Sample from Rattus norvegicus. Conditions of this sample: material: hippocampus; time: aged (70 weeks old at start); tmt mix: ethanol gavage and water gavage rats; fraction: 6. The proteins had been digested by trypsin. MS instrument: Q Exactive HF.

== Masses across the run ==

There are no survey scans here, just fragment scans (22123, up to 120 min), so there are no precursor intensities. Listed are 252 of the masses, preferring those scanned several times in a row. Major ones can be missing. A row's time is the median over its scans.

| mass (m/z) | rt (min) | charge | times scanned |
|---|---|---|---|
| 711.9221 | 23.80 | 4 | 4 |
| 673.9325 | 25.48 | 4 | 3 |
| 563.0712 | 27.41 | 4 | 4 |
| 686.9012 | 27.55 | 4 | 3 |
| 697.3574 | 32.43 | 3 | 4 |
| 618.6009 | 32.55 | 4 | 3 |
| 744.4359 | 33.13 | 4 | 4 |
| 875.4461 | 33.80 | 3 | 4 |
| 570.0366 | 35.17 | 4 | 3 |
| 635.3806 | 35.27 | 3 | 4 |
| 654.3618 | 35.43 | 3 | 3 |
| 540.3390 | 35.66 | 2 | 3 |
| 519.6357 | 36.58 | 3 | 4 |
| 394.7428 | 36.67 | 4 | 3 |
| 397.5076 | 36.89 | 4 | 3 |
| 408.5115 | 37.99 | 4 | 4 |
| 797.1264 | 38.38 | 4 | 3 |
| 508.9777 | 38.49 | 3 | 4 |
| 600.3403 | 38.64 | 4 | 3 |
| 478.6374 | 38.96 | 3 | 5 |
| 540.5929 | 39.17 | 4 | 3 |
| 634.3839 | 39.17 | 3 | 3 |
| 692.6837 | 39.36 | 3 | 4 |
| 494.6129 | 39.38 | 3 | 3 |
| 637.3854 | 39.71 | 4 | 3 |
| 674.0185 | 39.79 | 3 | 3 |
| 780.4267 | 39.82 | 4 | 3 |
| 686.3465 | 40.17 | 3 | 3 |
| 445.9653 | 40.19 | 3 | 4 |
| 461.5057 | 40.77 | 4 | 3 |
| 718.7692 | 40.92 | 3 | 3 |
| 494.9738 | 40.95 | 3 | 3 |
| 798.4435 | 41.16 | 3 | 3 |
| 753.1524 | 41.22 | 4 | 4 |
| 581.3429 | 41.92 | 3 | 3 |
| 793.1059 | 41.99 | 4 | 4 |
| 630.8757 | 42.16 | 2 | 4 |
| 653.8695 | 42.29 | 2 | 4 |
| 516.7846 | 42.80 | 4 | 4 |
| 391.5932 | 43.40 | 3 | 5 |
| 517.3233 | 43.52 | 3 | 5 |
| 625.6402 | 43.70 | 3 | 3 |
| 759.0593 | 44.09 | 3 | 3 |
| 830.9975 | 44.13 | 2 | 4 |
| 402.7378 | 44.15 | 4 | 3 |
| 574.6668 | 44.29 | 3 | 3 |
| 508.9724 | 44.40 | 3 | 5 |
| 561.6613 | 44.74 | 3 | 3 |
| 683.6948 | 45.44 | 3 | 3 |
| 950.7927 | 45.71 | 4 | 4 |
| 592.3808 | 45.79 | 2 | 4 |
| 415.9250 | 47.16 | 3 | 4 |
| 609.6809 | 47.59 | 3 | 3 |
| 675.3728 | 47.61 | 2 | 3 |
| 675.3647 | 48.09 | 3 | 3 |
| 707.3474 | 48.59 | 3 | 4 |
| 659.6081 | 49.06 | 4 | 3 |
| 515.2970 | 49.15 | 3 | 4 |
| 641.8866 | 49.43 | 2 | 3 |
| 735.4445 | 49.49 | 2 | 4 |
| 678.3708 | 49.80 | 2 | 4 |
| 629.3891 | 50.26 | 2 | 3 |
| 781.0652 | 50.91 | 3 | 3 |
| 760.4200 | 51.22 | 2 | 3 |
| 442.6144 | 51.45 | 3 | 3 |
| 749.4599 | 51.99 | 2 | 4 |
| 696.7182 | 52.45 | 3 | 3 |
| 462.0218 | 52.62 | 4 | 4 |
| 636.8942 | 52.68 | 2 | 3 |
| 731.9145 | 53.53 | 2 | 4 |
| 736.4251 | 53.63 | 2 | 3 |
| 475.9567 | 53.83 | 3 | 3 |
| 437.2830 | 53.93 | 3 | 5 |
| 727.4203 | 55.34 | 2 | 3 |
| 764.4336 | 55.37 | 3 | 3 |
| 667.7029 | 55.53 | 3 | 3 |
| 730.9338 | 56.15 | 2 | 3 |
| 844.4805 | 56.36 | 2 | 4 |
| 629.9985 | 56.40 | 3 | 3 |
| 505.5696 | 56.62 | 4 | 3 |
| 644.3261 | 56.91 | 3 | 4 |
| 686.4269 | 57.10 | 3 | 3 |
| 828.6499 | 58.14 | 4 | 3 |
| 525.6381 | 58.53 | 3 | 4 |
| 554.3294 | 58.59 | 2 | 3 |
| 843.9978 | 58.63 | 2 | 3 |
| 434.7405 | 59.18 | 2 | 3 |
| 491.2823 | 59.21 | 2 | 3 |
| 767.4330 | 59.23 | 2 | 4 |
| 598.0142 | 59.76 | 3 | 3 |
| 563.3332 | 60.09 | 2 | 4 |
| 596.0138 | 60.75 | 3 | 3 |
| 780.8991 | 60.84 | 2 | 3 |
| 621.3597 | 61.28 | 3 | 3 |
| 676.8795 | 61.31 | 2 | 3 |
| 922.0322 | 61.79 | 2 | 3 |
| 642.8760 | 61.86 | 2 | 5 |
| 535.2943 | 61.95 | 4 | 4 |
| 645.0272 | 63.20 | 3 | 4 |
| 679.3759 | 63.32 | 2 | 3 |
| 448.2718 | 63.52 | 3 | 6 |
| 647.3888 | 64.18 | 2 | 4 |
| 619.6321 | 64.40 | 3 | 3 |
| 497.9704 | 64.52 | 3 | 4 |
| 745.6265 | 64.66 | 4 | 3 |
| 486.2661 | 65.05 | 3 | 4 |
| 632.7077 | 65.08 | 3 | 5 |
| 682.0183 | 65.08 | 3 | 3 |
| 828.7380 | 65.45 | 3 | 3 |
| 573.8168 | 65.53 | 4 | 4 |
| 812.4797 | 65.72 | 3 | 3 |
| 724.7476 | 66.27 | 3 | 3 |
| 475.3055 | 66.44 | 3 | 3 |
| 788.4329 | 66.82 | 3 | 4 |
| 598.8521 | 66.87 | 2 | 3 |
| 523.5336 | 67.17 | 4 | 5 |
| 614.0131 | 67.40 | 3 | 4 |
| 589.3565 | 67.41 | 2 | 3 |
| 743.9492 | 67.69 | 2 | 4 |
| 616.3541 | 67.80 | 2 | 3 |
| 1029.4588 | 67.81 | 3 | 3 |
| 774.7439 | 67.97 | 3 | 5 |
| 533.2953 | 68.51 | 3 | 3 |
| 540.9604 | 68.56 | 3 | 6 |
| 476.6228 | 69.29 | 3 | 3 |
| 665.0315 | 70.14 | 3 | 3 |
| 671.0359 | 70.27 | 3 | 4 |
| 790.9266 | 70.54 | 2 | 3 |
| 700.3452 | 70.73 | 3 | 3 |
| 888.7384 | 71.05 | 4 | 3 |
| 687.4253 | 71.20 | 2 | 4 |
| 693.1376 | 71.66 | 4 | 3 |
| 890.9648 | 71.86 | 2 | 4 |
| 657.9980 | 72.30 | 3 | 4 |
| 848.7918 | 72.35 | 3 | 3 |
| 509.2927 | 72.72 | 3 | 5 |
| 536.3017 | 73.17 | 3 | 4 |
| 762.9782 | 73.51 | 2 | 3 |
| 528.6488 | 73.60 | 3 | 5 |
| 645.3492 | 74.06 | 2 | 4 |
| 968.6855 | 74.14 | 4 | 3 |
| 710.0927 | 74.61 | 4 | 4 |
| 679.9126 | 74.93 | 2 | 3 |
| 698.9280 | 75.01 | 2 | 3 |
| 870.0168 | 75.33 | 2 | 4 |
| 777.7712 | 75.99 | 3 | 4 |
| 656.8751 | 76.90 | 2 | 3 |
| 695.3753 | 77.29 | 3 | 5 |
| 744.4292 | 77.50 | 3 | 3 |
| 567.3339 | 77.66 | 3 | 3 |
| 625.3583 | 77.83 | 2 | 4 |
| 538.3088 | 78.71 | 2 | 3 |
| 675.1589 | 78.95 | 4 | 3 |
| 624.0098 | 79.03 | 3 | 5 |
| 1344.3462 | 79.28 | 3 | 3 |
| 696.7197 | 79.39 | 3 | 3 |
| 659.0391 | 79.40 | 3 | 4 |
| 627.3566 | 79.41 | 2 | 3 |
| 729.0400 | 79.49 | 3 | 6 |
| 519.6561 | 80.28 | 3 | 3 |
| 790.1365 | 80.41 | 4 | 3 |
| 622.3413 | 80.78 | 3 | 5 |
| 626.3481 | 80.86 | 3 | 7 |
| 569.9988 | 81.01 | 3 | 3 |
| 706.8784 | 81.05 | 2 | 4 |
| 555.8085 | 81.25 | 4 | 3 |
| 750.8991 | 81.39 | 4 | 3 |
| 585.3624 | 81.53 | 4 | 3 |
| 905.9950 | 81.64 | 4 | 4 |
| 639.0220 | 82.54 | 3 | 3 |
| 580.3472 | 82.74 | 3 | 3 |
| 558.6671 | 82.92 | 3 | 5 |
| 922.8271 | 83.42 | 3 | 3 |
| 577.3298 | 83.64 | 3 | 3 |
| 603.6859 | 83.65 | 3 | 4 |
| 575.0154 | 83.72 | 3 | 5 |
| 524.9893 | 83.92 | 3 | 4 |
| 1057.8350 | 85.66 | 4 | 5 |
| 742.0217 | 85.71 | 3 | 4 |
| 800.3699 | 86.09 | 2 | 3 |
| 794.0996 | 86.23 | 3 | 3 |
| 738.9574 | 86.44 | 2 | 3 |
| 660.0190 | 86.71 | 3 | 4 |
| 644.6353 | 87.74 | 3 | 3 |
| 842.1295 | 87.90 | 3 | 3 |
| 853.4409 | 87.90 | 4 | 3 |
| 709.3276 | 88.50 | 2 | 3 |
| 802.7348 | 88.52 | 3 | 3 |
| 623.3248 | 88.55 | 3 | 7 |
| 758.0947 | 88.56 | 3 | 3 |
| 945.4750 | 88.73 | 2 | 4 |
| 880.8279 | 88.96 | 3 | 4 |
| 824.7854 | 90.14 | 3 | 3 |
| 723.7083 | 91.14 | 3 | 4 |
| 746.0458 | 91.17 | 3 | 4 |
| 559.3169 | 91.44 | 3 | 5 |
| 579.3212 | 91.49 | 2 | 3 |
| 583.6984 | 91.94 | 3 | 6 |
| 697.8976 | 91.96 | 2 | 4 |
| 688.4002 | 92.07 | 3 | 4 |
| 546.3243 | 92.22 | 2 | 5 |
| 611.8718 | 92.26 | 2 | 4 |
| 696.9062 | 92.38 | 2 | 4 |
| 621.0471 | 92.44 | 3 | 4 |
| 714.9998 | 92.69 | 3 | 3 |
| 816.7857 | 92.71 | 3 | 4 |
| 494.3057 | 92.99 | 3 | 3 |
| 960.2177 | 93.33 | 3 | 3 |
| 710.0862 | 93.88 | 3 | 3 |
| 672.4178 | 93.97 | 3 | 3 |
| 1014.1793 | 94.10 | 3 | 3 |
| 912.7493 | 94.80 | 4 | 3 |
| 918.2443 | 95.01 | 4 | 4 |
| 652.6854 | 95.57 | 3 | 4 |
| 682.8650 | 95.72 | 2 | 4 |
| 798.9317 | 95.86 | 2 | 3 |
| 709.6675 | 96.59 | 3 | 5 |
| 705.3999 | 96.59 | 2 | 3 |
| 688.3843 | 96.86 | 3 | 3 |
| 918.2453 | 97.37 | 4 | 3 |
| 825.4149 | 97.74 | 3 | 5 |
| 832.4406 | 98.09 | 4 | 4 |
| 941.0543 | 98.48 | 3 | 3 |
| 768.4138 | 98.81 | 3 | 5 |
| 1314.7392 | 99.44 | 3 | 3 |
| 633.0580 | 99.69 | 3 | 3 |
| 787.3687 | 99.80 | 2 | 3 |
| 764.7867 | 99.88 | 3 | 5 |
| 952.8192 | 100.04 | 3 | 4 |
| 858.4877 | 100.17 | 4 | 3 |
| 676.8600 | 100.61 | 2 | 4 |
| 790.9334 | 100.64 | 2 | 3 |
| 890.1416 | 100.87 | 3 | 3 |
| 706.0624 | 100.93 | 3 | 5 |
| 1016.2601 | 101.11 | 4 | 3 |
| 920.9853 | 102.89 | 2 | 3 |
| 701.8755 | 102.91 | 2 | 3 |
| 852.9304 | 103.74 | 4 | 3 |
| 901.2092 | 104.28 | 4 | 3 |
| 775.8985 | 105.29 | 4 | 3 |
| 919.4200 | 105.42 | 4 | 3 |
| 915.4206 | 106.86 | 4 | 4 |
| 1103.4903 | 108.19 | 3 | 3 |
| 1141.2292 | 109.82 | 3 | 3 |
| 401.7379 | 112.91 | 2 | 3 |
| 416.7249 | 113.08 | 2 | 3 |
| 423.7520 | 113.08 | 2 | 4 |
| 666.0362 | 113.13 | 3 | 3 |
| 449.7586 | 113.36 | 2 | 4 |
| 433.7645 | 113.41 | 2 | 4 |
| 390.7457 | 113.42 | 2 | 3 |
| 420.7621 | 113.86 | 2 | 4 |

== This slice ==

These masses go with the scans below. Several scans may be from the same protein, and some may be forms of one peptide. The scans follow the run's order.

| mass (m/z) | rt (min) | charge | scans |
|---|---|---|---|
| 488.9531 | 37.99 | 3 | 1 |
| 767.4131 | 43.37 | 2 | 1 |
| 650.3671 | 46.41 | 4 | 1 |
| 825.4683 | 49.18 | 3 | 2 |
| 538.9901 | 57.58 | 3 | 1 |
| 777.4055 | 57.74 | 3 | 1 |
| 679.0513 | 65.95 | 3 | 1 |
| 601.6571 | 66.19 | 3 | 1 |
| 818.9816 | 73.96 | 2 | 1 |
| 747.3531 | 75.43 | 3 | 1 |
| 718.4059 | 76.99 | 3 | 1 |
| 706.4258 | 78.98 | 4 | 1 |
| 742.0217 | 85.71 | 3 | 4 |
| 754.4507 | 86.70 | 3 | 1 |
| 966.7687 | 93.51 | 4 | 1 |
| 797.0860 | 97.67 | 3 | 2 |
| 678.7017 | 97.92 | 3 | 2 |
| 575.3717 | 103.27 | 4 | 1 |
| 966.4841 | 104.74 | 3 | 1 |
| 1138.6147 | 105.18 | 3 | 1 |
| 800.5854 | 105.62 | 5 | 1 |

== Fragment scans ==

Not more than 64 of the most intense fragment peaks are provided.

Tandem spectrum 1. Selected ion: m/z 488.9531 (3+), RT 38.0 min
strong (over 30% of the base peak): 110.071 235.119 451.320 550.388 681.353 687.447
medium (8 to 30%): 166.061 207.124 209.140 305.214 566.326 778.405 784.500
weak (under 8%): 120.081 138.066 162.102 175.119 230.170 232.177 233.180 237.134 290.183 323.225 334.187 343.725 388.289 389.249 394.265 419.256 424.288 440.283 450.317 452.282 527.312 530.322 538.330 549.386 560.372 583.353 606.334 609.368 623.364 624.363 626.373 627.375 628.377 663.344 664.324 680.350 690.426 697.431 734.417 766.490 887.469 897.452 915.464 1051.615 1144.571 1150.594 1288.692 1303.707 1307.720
Candidates, best first:
1. [TMTpro]-FNDPHVK[TMTpro] | 99%
Source protein: U5 small nuclear ribonucleoprotein 200 kDa helicase (Snrnp200, F1LNJ2)
Fragment annotation: immonium H at 110.07 | immonium F at 120.08 | internal-PH-CO at 207.12 | internal-HV-CO at 209.14 | internal-PH at 235.12 | internal-HV at 237.13 | whole tag at 305.21 | internal-PHV at 334.19 | a1 at 424.29 | y1 at 451.32 | b1 at 452.28 | a2 at 538.33 | y2 at 550.39 | b2 at 566.33 | b3-H2O at 663.34 | b3-NH3 at 664.32 | b3 at 681.35 | y3 at 687.45 | y4-H2O at 766.49 | b4 at 778.41 | y4 at 784.50 | a5 at 887.47 | b5-H2O at 897.45 | b5 at 915.46

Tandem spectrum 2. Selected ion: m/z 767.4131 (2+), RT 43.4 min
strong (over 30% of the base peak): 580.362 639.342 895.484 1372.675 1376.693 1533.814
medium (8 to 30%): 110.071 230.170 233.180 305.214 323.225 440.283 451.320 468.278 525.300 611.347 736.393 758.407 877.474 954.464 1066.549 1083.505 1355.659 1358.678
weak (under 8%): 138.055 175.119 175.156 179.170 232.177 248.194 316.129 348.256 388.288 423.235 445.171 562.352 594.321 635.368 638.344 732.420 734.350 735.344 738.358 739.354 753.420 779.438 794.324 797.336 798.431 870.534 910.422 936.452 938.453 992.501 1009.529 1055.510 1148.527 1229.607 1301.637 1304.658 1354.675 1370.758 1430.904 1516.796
Candidates, best first:
1. [TMTpro]-YGNPW[Dioxidation]EK[TMTpro] | 90%
Source protein: Glycogen phosphorylase, brain form (Pygb, P53534) (or a close relative)
Fragment annotation: whole tag at 305.21 | internal-PW[Dioxidation] at 316.13 | a1 at 440.28 | internal-PW[Dioxidation]E at 445.17 | y1 at 451.32 | b1 at 468.28 | b2 at 525.30 | y2-H2O at 562.35 | y2 at 580.36 | a3 at 611.35 | b3 at 639.34 | b4 at 736.39 | precursor-H2O++ at 758.41 | y3 at 798.43 | y4-H2O at 877.47 | y4 at 895.48 | b5-H2O at 936.45 | b5 at 954.46 | y5-NH3 at 992.50 | y5 at 1009.53 | a6 at 1055.51 | y6 at 1066.55 | b6 at 1083.51 | precursor at 1533.81

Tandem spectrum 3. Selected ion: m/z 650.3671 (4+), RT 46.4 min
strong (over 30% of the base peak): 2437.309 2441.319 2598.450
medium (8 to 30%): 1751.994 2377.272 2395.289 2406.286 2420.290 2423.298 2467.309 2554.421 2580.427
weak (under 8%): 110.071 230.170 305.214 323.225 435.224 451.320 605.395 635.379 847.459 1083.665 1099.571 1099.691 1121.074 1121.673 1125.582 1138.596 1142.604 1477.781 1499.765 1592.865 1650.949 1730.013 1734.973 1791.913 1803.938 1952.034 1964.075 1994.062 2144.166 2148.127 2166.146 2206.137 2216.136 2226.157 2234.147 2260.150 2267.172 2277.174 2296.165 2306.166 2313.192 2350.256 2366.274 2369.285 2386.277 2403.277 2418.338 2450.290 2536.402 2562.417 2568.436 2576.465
Candidates, best first: unassigned

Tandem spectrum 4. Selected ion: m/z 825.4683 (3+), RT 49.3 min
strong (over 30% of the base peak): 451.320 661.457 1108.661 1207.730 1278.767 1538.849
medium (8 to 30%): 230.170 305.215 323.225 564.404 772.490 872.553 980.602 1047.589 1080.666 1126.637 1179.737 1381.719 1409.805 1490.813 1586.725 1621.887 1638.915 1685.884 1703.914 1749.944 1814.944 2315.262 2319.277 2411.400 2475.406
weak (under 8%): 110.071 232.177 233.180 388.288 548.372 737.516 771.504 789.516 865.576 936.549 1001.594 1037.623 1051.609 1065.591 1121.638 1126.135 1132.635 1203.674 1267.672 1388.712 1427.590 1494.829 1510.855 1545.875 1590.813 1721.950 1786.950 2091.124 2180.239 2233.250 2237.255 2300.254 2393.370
Candidates, best first:
1. [TMTpro]-K[TMTpro]QDGAVAMEM[Oxidation]QPLK[TMTpro] | 99%
Source protein: Plasma membrane calcium-transporting ATPase 3 (Atp2b3, Q64568)
Fragment annotation: whole tag at 305.22 | y1 at 451.32 | y2 at 564.40 | y3 at 661.46 | b1 at 737.52 | y4-H2O at 771.50 | y4-NH3 at 772.49 | y4 at 789.52 | b2 at 865.58 | y5-CH4SO at 872.55 | y5 at 936.55 | b3 at 980.60 | y6-CH4SO at 1001.59 | b4 at 1037.62 | y6-H2O at 1047.59 | y6 at 1065.59 | a5 at 1080.67 | b5 at 1108.66 | y7-CH4SO at 1132.64 | a6 at 1179.74 | y8-CH4SO at 1203.67 | b6 at 1207.73 | y8 at 1267.67 | b7 at 1278.77 | b8 at 1409.81 | a9 at 1510.86 | b9 at 1538.85 | b10-CH4SO at 1621.89 | b10 at 1685.88 | b11-CH4SO at 1749.94

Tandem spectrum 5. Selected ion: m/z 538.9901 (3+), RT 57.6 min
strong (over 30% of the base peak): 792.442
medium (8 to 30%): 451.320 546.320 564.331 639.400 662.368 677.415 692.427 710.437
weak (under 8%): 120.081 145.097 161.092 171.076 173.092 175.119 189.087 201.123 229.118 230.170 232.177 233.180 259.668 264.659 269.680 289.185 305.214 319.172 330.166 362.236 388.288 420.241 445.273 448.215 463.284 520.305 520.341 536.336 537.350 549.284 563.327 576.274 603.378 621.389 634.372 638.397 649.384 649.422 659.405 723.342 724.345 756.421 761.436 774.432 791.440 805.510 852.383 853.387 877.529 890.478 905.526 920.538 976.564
Candidates, best first:
1. [TMTpro]-GTTLDLATSK[TMTpro] | 99%
Source protein: Protein deacetylase HDAC6 (Hdac6, A0A8I6GM68)
Fragment annotation: internal-AT-CO at 145.10 | internal-TS-CO at 161.09 | internal-TS-H2O at 171.08 | internal-AT at 173.09 | internal-TS at 189.09 | internal-LD-CO at 201.12 | internal-LD at 229.12 | y2++ at 269.68 | whole tag at 305.21 | internal-TLD at 330.17 | b1 at 362.24 | b2-H2O at 445.27 | y1 at 451.32 | b2 at 463.28 | y2-H2O at 520.34 | a3 at 536.34 | b3-H2O at 546.32 | b3 at 564.33 | y3-H2O at 621.39 | y3 at 639.40 | a4 at 649.42 | b4-H2O at 659.41 | b4 at 677.42 | y4-H2O at 692.43 | y4 at 710.44 | b5-H2O at 774.43 | b5 at 792.44 | y5-H2O at 805.51 | a6 at 877.53 | b6 at 905.53 | y6-H2O at 920.54 | b7 at 976.56

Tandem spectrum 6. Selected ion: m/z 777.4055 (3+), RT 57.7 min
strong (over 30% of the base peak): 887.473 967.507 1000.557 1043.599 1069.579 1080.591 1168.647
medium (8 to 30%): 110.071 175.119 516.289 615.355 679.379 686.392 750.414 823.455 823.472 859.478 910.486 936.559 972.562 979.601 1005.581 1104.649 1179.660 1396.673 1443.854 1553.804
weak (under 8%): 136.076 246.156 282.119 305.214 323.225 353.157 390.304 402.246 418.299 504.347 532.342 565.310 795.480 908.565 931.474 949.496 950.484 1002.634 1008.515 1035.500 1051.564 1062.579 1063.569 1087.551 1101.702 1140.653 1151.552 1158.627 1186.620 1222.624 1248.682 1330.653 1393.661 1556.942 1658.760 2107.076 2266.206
Candidates, best first:
1. [TMTpro]-INM[Oxidation]AHLC[Trioxidation]VIGSHAVNGVAR | 90%
Source protein: Glycogen phosphorylase, brain form (Pygb, P53534)
Fragment annotation: immonium H at 110.07 | y1 at 175.12 | y2 at 246.16 | internal-GSH at 282.12 | whole tag at 305.21 | internal-GSHA at 353.16 | a1 at 390.30 | y4 at 402.25 | b1 at 418.30 | a2 at 504.35 | y5 at 516.29 | b2 at 532.34 | y6 at 615.36 | b3 at 679.38 | y7 at 686.39 | b4 at 750.41 | y8 at 823.46 | b5-CH4SO at 823.47 | a5 at 859.48 | b5 at 887.47 | y9 at 910.49 | b6-CH4SO at 936.56 | y10-H2O at 949.50 | y10-NH3 at 950.48 | y10 at 967.51 | a6 at 972.56 | b6 at 1000.56 | y11-H2O at 1062.58 | y11-NH3 at 1063.57 | y11 at 1080.59 | b7-CH4SO at 1087.55 | b7 at 1151.55 | y12 at 1179.66 | b8-CH4SO at 1186.62 | y13 at 1330.65

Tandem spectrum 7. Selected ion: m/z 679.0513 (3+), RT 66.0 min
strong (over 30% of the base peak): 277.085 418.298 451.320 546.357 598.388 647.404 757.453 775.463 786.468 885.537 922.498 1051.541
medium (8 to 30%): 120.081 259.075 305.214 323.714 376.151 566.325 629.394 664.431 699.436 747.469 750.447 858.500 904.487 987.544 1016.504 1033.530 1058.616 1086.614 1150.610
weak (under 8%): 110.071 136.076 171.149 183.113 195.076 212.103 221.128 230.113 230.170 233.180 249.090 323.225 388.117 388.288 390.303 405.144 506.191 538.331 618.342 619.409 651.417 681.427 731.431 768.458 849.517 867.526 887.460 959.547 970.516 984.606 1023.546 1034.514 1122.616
Candidates, best first:
1. [TMTpro]-IQTQM[Oxidation]EVVSTFK[TMTpro] | 99%
Source protein: Plasma membrane calcium-transporting ATPase 3 (Atp2b3, Q64568)
Fragment annotation: immonium F at 120.08 | internal-QT-H2O at 212.10 | internal-QT at 230.11 | internal-M[Oxidation]E-CO at 249.09 | internal-M[Oxidation]E-H2O at 259.08 | internal-M[Oxidation]E at 277.09 | whole tag at 305.21 | internal-M[Oxidation]EV at 376.15 | a1 at 390.30 | internal-QM[Oxidation]E at 405.14 | b1 at 418.30 | y1 at 451.32 | internal-TQM[Oxidation]E at 506.19 | b2 at 546.36 | y2 at 598.39 | a3 at 619.41 | b3-H2O at 629.39 | b3 at 647.40 | y3-H2O at 681.43 | y3 at 699.44 | a4 at 747.47 | b4-H2O at 757.45 | y4-H2O at 768.46 | b4 at 775.46 | y4 at 786.47 | b5-CH4SO at 858.50 | y5-H2O at 867.53 | y5 at 885.54 | b5-H2O at 904.49 | b5 at 922.50 | y6 at 984.61 | b6-CH4SO at 987.54 | a6 at 1023.55 | b6-H2O at 1033.53 | b6-NH3 at 1034.51 | b6 at 1051.54 | b7-CH4SO at 1086.61 | a7 at 1122.62 | b7 at 1150.61

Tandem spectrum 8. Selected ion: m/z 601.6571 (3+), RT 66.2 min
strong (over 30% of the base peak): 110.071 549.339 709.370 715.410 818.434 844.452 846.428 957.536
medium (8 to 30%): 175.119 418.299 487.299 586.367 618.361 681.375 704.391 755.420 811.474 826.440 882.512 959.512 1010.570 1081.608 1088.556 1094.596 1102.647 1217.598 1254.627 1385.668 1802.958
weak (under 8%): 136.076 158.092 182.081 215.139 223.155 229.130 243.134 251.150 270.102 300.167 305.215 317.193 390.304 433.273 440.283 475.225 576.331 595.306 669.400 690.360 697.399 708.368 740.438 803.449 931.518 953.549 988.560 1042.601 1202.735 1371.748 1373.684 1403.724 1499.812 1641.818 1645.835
Candidates, best first:
1. [TMTpro]-IMC[Carbamidomethyl]HLEEVGLAAR | 99%
Source protein: Protein deacetylase HDAC6 (Hdac6, A0A8I6GM68)
Fragment annotation: immonium H at 110.07 | y1-NH3 at 158.09 | y1 at 175.12 | internal-LE-CO at 215.14 | internal-HL-CO at 223.16 | y2-NH3 at 229.13 | internal-LE at 243.13 | internal-HL at 251.15 | y3-NH3 at 300.17 | whole tag at 305.22 | y3 at 317.19 | a1 at 390.30 | b1 at 418.30 | y5 at 487.30 | b2 at 549.34 | y6 at 586.37 | a3 at 681.38 | y7-H2O at 697.40 | b3 at 709.37 | y7 at 715.41 | a4 at 818.43 | y8-H2O at 826.44 | y8 at 844.45 | b4 at 846.43 | a5 at 931.52 | y9 at 957.54 | b5 at 959.51 | b6 at 1088.56 | y10 at 1094.60 | b7 at 1217.60 | y11 at 1254.63 | b9 at 1373.68 | y12 at 1385.67 | precursor at 1802.96

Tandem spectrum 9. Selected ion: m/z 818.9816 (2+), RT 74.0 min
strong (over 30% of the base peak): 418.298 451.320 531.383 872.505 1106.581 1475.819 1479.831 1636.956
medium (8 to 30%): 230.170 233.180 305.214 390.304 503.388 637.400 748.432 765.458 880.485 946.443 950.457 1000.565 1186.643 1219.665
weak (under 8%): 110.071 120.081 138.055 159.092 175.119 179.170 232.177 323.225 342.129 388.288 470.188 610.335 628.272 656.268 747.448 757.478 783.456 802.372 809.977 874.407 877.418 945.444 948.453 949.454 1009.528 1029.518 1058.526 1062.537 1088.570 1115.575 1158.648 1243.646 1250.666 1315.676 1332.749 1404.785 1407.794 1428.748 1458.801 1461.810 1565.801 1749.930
Candidates, best first:
1. [TMTpro]-LLPEDQWK[TMTpro] | 99%
Source protein: DIS3-like exonuclease 2 (Dis3l2, A0A0G2K6W6)
Fragment annotation: immonium W at 159.09 | whole tag at 305.21 | internal-PED at 342.13 | a1 at 390.30 | b1 at 418.30 | y1 at 451.32 | internal-PEDQ at 470.19 | a2 at 503.39 | b2 at 531.38 | y7++ at 610.34 | y2 at 637.40 | internal-PEDQW at 656.27 | y3-H2O at 747.45 | y3-NH3 at 748.43 | b4 at 757.48 | y3 at 765.46 | precursor-H2O++ at 809.98 | b5 at 872.51 | y4 at 880.49 | b6 at 1000.57 | y5 at 1009.53 | y6-H2O at 1088.57 | y6 at 1106.58 | a7 at 1158.65 | b7 at 1186.64 | y7 at 1219.67 | precursor at 1636.96

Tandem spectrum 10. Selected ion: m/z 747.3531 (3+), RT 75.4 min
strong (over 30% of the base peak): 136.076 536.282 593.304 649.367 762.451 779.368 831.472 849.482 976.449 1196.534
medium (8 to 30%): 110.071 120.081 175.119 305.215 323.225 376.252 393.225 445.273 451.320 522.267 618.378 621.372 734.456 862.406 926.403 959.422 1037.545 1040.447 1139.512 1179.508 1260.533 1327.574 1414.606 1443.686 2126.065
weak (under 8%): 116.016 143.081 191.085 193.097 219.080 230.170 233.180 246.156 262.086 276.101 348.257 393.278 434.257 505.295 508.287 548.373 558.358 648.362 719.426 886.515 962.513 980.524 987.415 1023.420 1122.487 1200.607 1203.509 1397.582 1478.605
Candidates, best first:
1. [TMTpro]-AC[Carbamidomethyl]LISMGYNM[Oxidation]GEAEFAR | 99%
Source protein: Actinin, alpha 1 (Actn1, Q6T487)
Fragment annotation: immonium F at 120.08 | immonium Y at 136.08 | y1 at 175.12 | internal-SM-CO at 191.09 | internal-SM at 219.08 | y2 at 246.16 | internal-NM[Oxidation] at 262.09 | internal-SMG at 276.10 | whole tag at 305.22 | a1 at 348.26 | b1 at 376.25 | y3 at 393.23 | a2 at 508.29 | y4 at 522.27 | b2 at 536.28 | y5 at 593.30 | a3 at 621.37 | b3 at 649.37 | a4 at 734.46 | b4 at 762.45 | y7 at 779.37 | b5-H2O at 831.47 | b5 at 849.48 | y8-CH4SO at 862.41 | y8 at 926.40 | b6-H2O at 962.51 | y9-CH4SO at 976.45 | b6 at 980.52 | y9-NH3 at 1023.42 | b7 at 1037.55 | y9 at 1040.45 | y10-CH4SO at 1139.51 | y11-CH4SO at 1196.53 | b8 at 1200.61 | y10 at 1203.51 | y11 at 1260.53 | y12-CH4SO at 1327.57 | y13-CH4SO at 1414.61 | b10-H2O at 1443.69 | y13 at 1478.61

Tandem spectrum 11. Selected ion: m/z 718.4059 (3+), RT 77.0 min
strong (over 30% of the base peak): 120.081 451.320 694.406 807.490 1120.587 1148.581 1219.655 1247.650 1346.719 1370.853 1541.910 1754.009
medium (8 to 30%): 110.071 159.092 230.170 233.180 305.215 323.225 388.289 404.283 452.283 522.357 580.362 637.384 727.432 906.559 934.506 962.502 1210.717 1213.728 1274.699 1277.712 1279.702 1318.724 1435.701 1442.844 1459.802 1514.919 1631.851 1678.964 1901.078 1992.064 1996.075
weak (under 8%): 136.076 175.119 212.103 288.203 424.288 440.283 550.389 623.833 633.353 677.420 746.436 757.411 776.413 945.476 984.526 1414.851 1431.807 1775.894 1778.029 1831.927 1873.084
Candidates, best first:
1. [TMTpro]-REEGWWVVIGDAK[TMTpro] | 99%
Source protein: U5 small nuclear ribonucleoprotein 200 kDa helicase (Snrnp200, F1LNJ2)
Fragment annotation: immonium W at 159.09 | whole tag at 305.22 | y1 at 451.32 | y2 at 522.36 | y3 at 637.38 | y4 at 694.41 | y5 at 807.49 | y6 at 906.56 | a5 at 934.51 | b5-NH3 at 945.48 | b5 at 962.50 | a6 at 1120.59 | b6 at 1148.58 | a7 at 1219.66 | b7 at 1247.65 | a8 at 1318.72 | b8 at 1346.72 | a9 at 1431.81 | b9 at 1459.80 | b11 at 1631.85

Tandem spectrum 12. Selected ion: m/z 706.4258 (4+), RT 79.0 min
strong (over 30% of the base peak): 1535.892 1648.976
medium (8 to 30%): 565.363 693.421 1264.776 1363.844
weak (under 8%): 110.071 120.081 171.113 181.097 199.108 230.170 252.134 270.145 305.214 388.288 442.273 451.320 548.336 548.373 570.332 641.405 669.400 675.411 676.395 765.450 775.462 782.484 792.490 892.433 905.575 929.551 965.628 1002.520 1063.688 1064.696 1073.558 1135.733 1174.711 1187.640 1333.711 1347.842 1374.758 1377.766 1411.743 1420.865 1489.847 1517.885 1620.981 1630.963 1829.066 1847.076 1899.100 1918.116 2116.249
Candidates, best first:
1. [TMTpro]-EK[TMTpro]VVAEVGDIPTALVQNK[TMTpro] | 99%
Source protein: Ras-related protein Rab-23 (Rab23, D3ZRM5)
Fragment annotation: internal-VA at 171.11 | internal-PT-H2O at 181.10 | internal-PT at 199.11 | internal-PTA-H2O at 252.13 | internal-PTA at 270.15 | whole tag at 305.21 | y1 at 451.32 | y2-NH3 at 548.34 | y2 at 565.36 | y3-H2O at 675.41 | y3-NH3 at 676.40 | y3 at 693.42 | y4-NH3 at 775.46 | y4 at 792.49 | y5 at 905.58 | b3 at 965.63 | b4 at 1064.70 | b5 at 1135.73 | y8 at 1174.71 | b6 at 1264.78 | b7 at 1363.84 | b8 at 1420.87 | b9-H2O at 1517.89 | b9 at 1535.89 | a10 at 1620.98 | b10-H2O at 1630.96 | b10 at 1648.98 | b12-H2O at 1829.07 | b12 at 1847.08 | b13 at 1918.12
Likely also present: [TMTpro]-HQVLFIADEIQTGLAR [z=3] - b2 at 570.33 | b3 at 669.40 | b4 at 782.48 | b5 at 929.55 | y9 at 1002.52 | y10 at 1073.56 | y12 at 1333.71

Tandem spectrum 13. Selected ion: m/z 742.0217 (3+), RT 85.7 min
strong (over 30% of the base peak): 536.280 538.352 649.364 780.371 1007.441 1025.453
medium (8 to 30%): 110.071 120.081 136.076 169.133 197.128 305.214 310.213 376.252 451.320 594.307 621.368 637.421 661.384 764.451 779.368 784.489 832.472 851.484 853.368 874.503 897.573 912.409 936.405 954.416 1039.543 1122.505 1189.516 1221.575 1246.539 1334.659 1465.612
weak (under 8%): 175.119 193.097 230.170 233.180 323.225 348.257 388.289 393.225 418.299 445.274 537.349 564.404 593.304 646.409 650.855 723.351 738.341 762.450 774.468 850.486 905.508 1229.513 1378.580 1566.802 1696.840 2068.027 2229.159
Against scan 10, the neutral mass is about 15.99 Da lighter. Recurring here: scan 10's b1, b2, b3, b4, y1, y3, y5 and y7.
Candidates, best first:
1. [TMTpro]-AC[Carbamidomethyl]LISMGYNMGEAEFAR | 99%
Source protein: Actinin, alpha 1 (Actn1, Q6T487)
Fragment annotation: immonium F at 120.08 | immonium Y at 136.08 | y1 at 175.12 | whole tag at 305.21 | a1 at 348.26 | b1 at 376.25 | y3 at 393.23 | b2 at 536.28 | y5 at 593.30 | a3 at 621.37 | b3 at 649.36 | b4 at 762.45 | y7 at 779.37

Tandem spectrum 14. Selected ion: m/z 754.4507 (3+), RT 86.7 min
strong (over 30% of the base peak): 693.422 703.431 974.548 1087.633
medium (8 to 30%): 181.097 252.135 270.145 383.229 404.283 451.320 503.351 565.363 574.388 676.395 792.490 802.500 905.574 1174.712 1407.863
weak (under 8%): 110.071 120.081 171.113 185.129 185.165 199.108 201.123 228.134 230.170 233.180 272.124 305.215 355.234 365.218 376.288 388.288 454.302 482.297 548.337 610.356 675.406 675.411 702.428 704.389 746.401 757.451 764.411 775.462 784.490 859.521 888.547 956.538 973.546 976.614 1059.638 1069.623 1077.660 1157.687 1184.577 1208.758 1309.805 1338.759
Relative to scan 12, this peptide measures about 561.34 Da lighter. The peaks in common include that scan's y1, y2, y3, y4, y5 and y8. Moved by the same mass: scan 12's b3 to 404.28 (b1 here), b4 to 503.35 (b2 here), b5 to 574.39 (b3 here), b6 to 703.43 (b4 here), b7 to 802.50 (b5 here).
Candidates, best first:
1. [TMTpro]-VVAEVGDIPTALVQNK[TMTpro] | 99%
Source protein: Ras-related protein Rab-23 (Rab23, D3ZRM5)
Fragment annotation: internal-VA at 171.11 | internal-PT-H2O at 181.10 | internal-AL at 185.13 | internal-PT at 199.11 | internal-VQ at 228.13 | internal-PTA-H2O at 252.14 | internal-PTA at 270.15 | internal-VGD at 272.12 | whole tag at 305.22 | a1 at 376.29 | internal-IPTA at 383.23 | b1 at 404.28 | y1 at 451.32 | internal-PTALV at 482.30 | b2 at 503.35 | y2-NH3 at 548.34 | y2 at 565.36 | b3 at 574.39 | internal-PTALVQ at 610.36 | y3-H2O at 675.41 | y3-NH3 at 676.40 | y3 at 693.42 | b4 at 703.43 | y4-NH3 at 775.46 | b5-H2O at 784.49 | y4 at 792.49 | b5 at 802.50 | b6 at 859.52 | y5-NH3 at 888.55 | y5 at 905.57 | b7-H2O at 956.54 | b7 at 974.55 | y6 at 976.61 | a8 at 1059.64 | b8-H2O at 1069.62 | y7 at 1077.66 | b8 at 1087.63 | y8-NH3 at 1157.69 | y8 at 1174.71 | b11-H2O at 1338.76

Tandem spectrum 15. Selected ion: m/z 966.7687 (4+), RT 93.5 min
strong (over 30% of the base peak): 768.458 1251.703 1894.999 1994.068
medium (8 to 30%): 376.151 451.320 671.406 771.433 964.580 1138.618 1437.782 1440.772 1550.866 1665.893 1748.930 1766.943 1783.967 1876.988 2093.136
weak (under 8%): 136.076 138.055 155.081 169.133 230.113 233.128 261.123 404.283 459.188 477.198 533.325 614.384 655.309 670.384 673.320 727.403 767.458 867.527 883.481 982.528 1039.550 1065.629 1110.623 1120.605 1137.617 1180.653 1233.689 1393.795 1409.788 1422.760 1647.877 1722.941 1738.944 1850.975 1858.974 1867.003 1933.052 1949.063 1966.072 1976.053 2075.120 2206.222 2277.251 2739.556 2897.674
Candidates, best first:
1. [TMTpro]-VEHTPNGVLWLDTQVVLAM[Oxidation]PYDTPVPGYK[TMTpro] | 99%
Source protein: Glycogen phosphorylase, brain form (Pygb, P53534)
Fragment annotation: immonium Y at 136.08 | internal-PG at 155.08 | internal-TQ at 230.11 | internal-PY-CO at 233.13 | internal-PY at 261.12 | internal-PYD at 376.15 | b1 at 404.28 | y1 at 451.32 | internal-PYDT at 477.20 | b2 at 533.33 | y2 at 614.38 | b3 at 670.38 | y3 at 671.41 | internal-PYDTPV at 673.32 | y4 at 768.46 | b4 at 771.43 | y5 at 867.53 | y6 at 964.58 | b6 at 982.53 | b7 at 1039.55 | y7 at 1065.63 | a8 at 1110.62 | b8-H2O at 1120.61 | b8 at 1138.62 | y8 at 1180.65 | b9-H2O at 1233.69 | b9 at 1251.70 | a10 at 1409.79 | y10-H2O at 1422.76 | b10 at 1437.78 | y10 at 1440.77 | b11 at 1550.87 | b12-H2O at 1647.88 | b12 at 1665.89 | a13 at 1738.94 | b13-H2O at 1748.93 | b13 at 1766.94 | a14 at 1867.00 | b14-H2O at 1876.99 | b14 at 1895.00 | a15 at 1966.07 | b15-H2O at 1976.05 | b15 at 1994.07 | b16-H2O at 2075.12 | b16 at 2093.14 | b17 at 2206.22 | b18 at 2277.25

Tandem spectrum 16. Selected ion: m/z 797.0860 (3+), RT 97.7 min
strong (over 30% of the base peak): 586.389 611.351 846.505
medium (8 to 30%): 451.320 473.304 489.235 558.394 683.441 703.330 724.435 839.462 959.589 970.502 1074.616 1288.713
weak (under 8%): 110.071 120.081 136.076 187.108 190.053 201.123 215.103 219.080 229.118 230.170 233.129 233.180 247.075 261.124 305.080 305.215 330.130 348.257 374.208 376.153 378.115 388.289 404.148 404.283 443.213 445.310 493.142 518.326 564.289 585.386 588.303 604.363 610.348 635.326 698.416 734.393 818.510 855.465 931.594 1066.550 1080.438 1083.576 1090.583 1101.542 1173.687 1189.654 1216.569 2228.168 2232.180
Candidates, best first:
1. [TMTpro]-PALPYLDVDMMDIC[Carbamidomethyl]K[TMTpro] | 99%
Source protein: COP9 signalosome complex subunit 3 (Cops3, Q68FW9)
Fragment annotation: immonium Y at 136.08 | internal-DV-CO at 187.11 | internal-LD-CO at 201.12 | internal-DV at 215.10 | internal-DM-CO at 219.08 | internal-LD at 229.12 | internal-PY-CO at 233.13 | internal-DM at 247.08 | internal-PY at 261.12 | whole tag at 305.22 | internal-DVD at 330.13 | internal-LPY at 374.21 | internal-DMM at 378.12 | internal-LDVD at 443.21 | a2 at 445.31 | y1 at 451.32 | b2 at 473.30 | internal-PYLD at 489.24 | internal-DMMD at 493.14 | a3 at 558.39 | b3 at 586.39 | internal-PYLDV at 588.30 | y2 at 611.35 | b4 at 683.44 | internal-PYLDVD at 703.33 | y3 at 724.44 | a5 at 818.51 | y4 at 839.46 | b5 at 846.51 | a6 at 931.59 | b6 at 959.59 | y5 at 970.50 | b7 at 1074.62 | y6 at 1101.54 | b8 at 1173.69 | y7 at 1216.57 | b9 at 1288.71

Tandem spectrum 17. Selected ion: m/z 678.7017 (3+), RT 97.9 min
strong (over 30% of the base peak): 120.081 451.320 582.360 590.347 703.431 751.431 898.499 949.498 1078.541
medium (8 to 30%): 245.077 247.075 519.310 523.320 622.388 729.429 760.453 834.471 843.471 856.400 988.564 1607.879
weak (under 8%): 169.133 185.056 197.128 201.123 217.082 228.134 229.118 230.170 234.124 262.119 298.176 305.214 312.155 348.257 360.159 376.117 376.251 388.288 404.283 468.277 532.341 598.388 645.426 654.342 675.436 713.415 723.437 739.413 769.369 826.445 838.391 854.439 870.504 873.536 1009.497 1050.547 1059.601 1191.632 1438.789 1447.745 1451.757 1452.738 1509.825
Candidates, best first:
1. [TMTpro]-VDALMDEINFMK[TMTpro] | 99%
Source protein: Keratin, type II cytoskeletal 5 (KRT5, P13647, Homo sapiens) (or a close relative), a common contaminant
Fragment annotation: immonium F at 120.08 | internal-DE-CO at 217.08 | internal-IN at 228.13 | internal-NF-CO at 234.12 | internal-DE at 245.08 | internal-MD at 247.08 | internal-NF at 262.12 | whole tag at 305.21 | internal-LMD at 360.16 | internal-MDE at 376.12 | b1 at 404.28 | y1 at 451.32 | b2 at 519.31 | y2 at 582.36 | b3 at 590.35 | a4 at 675.44 | b4 at 703.43 | y3 at 729.43 | y4-NH3 at 826.45 | b5 at 834.47 | y4 at 843.47 | b6 at 949.50 | a7 at 1050.55 | b7 at 1078.54 | b8 at 1191.63 | b10 at 1452.74

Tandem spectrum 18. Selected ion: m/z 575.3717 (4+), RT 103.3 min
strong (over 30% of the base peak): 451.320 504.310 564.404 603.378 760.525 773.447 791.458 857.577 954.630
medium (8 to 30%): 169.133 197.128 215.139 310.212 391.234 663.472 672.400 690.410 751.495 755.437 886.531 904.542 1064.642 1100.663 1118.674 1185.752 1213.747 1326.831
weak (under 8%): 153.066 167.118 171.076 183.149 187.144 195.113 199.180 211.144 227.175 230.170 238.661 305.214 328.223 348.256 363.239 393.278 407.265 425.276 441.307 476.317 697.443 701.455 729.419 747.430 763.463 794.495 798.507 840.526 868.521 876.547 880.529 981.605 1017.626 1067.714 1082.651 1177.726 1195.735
Candidates, best first:
1. [TMTpro]-AQVSTLLTLLPPPVLK[TMTpro] | 99%
Source protein: Trafficking protein particle complex subunit 14 (Trappc14, A0A0G2KAX2)
Fragment annotation: internal-PP-CO at 167.12 | internal-PV-CO at 169.13 | internal-LP-CO at 183.15 | internal-TL-CO at 187.14 | internal-PP at 195.11 | internal-PV at 197.13 | internal-LL-CO at 199.18 | internal-LP at 211.14 | internal-TL at 215.14 | internal-LL at 227.18 | whole tag at 305.21 | internal-PVL at 310.21 | internal-TLL at 328.22 | a1 at 348.26 | internal-PPPV at 391.23 | internal-PPVL at 407.27 | internal-TLLP at 425.28 | internal-LLTL at 441.31 | y1 at 451.32 | a2 at 476.32 | b2 at 504.31 | y2 at 564.40 | b3 at 603.38 | y3 at 663.47 | b4-H2O at 672.40 | b4 at 690.41 | y4 at 760.53 | a5 at 763.46 | b5-H2O at 773.45 | b5 at 791.46 | y5 at 857.58 | a6 at 876.55 | b6-H2O at 886.53 | b6 at 904.54 | y6 at 954.63 | b7 at 1017.63 | y7 at 1067.71 | b8-H2O at 1100.66 | b8 at 1118.67 | b9-H2O at 1213.75 | b10-H2O at 1326.83

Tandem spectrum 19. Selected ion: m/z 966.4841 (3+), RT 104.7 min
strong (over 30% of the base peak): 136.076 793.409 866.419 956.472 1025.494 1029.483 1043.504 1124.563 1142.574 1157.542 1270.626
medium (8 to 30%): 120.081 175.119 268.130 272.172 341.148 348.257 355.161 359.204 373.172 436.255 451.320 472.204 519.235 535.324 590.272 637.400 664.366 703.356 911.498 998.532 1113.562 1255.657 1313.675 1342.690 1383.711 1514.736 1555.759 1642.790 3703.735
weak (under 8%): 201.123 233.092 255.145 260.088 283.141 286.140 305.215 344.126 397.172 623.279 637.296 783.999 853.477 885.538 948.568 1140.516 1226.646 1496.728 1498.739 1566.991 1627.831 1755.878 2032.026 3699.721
Candidates, best first:
1. [TMTpro]-MVEEYSVLSGDILQYYLAC[Carbamidomethyl]SPR | 99%
Source protein: Protein tweety homolog (Ttyh3, A0A0G2K0W3)
Fragment annotation: immonium Y at 136.08 | y1 at 175.12 | internal-LS at 201.12 | y2-NH3 at 255.15 | internal-SGD at 260.09 | y2 at 272.17 | internal-GDI at 286.14 | whole tag at 305.22 | y3 at 359.20 | internal-LSGD at 373.17 | b1 at 436.26 | y4 at 519.24 | b2 at 535.32 | y5 at 590.27 | b3 at 664.37 | y6 at 703.36 | b4 at 793.41 | y7 at 866.42 | b5 at 956.47 | b6-H2O at 1025.49 | y8 at 1029.48 | b6 at 1043.50 | b7-H2O at 1124.56 | y9-NH3 at 1140.52 | b7 at 1142.57 | y9 at 1157.54 | b8 at 1255.66 | y10 at 1270.63 | b9 at 1342.69 | y11 at 1383.71 | b11-H2O at 1496.73 | y12 at 1498.74 | b11 at 1514.74 | y13 at 1555.76 | b12 at 1627.83 | y14 at 1642.79 | y15 at 1755.88 | b15 at 2032.03

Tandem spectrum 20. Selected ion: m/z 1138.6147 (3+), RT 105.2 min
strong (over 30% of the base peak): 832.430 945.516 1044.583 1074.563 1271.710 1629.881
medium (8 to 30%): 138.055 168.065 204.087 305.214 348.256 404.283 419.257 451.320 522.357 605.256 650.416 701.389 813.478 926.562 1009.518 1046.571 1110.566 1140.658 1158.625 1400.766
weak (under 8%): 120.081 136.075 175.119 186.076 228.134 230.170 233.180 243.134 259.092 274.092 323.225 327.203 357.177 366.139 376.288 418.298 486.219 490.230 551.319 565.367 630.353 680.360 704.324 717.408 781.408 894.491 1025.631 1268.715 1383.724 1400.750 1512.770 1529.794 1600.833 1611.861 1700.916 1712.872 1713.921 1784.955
Candidates, best first:
1. [TMTpro]-NPNAMLVNLEEALAPTYQDVLYQAK[TMTpro] | 99%
Source protein: IQ motif containing GTPase activating protein 1 (Iqgap1, A0A8I6AJK7)
Fragment annotation: immonium Y at 136.08 | internal-NL at 228.13 | internal-LE at 243.13 | internal-EE at 259.09 | whole tag at 305.21 | internal-LVN at 327.20 | internal-NLE at 357.18 | b1 at 419.26 | y1 at 451.32 | internal-NLEE at 486.22 | internal-PTYQ at 490.23 | y2 at 522.36 | internal-PTYQD at 605.26 | b3 at 630.35 | y3 at 650.42 | b4 at 701.39 | internal-PTYQDV at 704.32 | y4 at 813.48 | b5 at 832.43 | y5 at 926.56 | b6 at 945.52 | y6 at 1025.63 | b7 at 1044.58 | y7 at 1140.66 | b8 at 1158.63 | y8 at 1268.72 | b9 at 1271.71 | b10-NH3 at 1383.72 | b10 at 1400.75 | b11-NH3 at 1512.77 | b11 at 1529.79 | b12 at 1600.83 | y11-H2O at 1611.86 | y11 at 1629.88 | y12 at 1700.92 | b13 at 1713.92 | b14 at 1784.96

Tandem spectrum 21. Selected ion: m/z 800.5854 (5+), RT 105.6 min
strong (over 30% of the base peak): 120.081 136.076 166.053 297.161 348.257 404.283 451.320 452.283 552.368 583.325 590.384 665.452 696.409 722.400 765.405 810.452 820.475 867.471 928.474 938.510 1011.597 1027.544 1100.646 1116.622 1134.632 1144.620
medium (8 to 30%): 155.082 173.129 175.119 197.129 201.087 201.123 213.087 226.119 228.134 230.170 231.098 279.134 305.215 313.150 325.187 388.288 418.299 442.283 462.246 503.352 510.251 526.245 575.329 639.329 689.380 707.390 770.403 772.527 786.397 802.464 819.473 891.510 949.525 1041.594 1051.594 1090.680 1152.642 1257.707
Candidates, best first:
1. [TMTpro]-FMLNGALTIGTMDGANVEMAEEAGEENLFIFGM[Oxidation]R | 85%
2. anything else | 15%
Source protein: Glycogen phosphorylase, brain form (Pygb, P53534) (or a close relative)
Fragment annotation: immonium F at 120.08 | y1 at 175.12 | whole tag at 305.22 | b1 at 452.28 | y4-CH4SO at 462.25 | y4 at 526.25 | y5-CH4SO at 575.33 | b2 at 583.33 | y5 at 639.33 | b3 at 696.41 | y6-CH4SO at 722.40 | y6 at 786.40 | b4 at 810.45 | b5 at 867.47 | b6 at 938.51 | y8-CH4SO at 949.53 | b7 at 1051.59 | b8-H2O at 1134.63 | b8 at 1152.64

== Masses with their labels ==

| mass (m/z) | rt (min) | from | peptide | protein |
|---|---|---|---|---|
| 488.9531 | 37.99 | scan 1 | [TMTpro]-FNDPHVK[TMTpro] | Snrnp200 |
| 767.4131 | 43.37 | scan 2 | [TMTpro]-YGNPW[Dioxidation]EK[TMTpro] | Pygb (or a close relative) |
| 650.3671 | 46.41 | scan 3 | unknown | - |
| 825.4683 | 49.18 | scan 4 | [TMTpro]-K[TMTpro]QDGAVAMEM[Oxidation]QPLK[TMTpro] | Atp2b3 |
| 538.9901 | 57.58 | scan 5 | [TMTpro]-GTTLDLATSK[TMTpro] | Hdac6 |
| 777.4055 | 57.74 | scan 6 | [TMTpro]-INM[Oxidation]AHLC[Trioxidation]VIGSHAVNGVAR | Pygb |
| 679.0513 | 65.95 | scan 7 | [TMTpro]-IQTQM[Oxidation]EVVSTFK[TMTpro] | Atp2b3 |
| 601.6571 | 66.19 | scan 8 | [TMTpro]-IMC[Carbamidomethyl]HLEEVGLAAR | Hdac6 |
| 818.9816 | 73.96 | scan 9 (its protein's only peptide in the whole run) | [TMTpro]-LLPEDQWK[TMTpro] | Dis3l2 (rests on one peptide) |
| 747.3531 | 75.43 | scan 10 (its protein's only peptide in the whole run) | [TMTpro]-AC[Carbamidomethyl]LISMGYNM[Oxidation]GEAEFAR | Actn1 (rests on one peptide) |
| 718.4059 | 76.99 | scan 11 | [TMTpro]-REEGWWVVIGDAK[TMTpro] | Snrnp200 |
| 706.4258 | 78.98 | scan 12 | [TMTpro]-EK[TMTpro]VVAEVGDIPTALVQNK[TMTpro] | Rab23 |
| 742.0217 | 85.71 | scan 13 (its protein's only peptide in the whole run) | [TMTpro]-AC[Carbamidomethyl]LISMGYNMGEAEFAR | Actn1 (rests on one peptide) |
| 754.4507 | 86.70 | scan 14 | [TMTpro]-VVAEVGDIPTALVQNK[TMTpro] | Rab23 |
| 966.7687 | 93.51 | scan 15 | [TMTpro]-VEHTPNGVLWLDTQVVLAM[Oxidation]PYDTPVPGYK[TMTpro] | Pygb |
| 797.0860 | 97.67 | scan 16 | [TMTpro]-PALPYLDVDMMDIC[Carbamidomethyl]K[TMTpro] | Cops3 |
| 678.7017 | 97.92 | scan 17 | [TMTpro]-VDALMDEINFMK[TMTpro] | KRT5 of Homo sapiens (or a close relative), a contaminant |
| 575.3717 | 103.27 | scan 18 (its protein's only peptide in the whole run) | [TMTpro]-AQVSTLLTLLPPPVLK[TMTpro] | Trappc14 (rests on one peptide) |
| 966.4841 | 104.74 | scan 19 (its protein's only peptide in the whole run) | [TMTpro]-MVEEYSVLSGDILQYYLAC[Carbamidomethyl]SPR | Ttyh3 (rests on one peptide) |
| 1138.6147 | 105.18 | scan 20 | [TMTpro]-NPNAMLVNLEEALAPTYQDVLYQAK[TMTpro] | Iqgap1 |
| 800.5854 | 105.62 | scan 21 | [TMTpro]-FMLNGALTIGTMDGANVEMAEEAGEENLFIFGM[Oxidation]R | Pygb (or a close relative) |

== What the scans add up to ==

- Scans 1 and 11: 2 peptides of U5 small nuclear ribonucleoprotein 200 kDa helicase (Snrnp200, F1LNJ2). These scans cover residues 1887-1893 and 2063-2075 of its 2139 residues.
- Scans 2, 6, 15 and 21: 4 peptides of Glycogen phosphorylase, brain form (Pygb, P53534). These scans cover residues 186-192, 207-235, 440-458 and 682-715 of its 838 residues. 2 of the peptides could also come from a close relative.
- Scans 4 and 7: 2 peptides of Plasma membrane calcium-transporting ATPase 3 (Atp2b3, Q64568). These scans cover residues 322-335 and 1111-1122 of its 1258 residues.
- Scans 5 and 8: 2 peptides of Protein deacetylase HDAC6 (Hdac6, A0A8I6GM68). These scans cover residues 540-552 and 947-956 of its 1183 residues.
- Scans 12 and 14: 2 peptides of Ras-related protein Rab-23 (Rab23, D3ZRM5). These scans cover residues 105-122 of its 237 residues.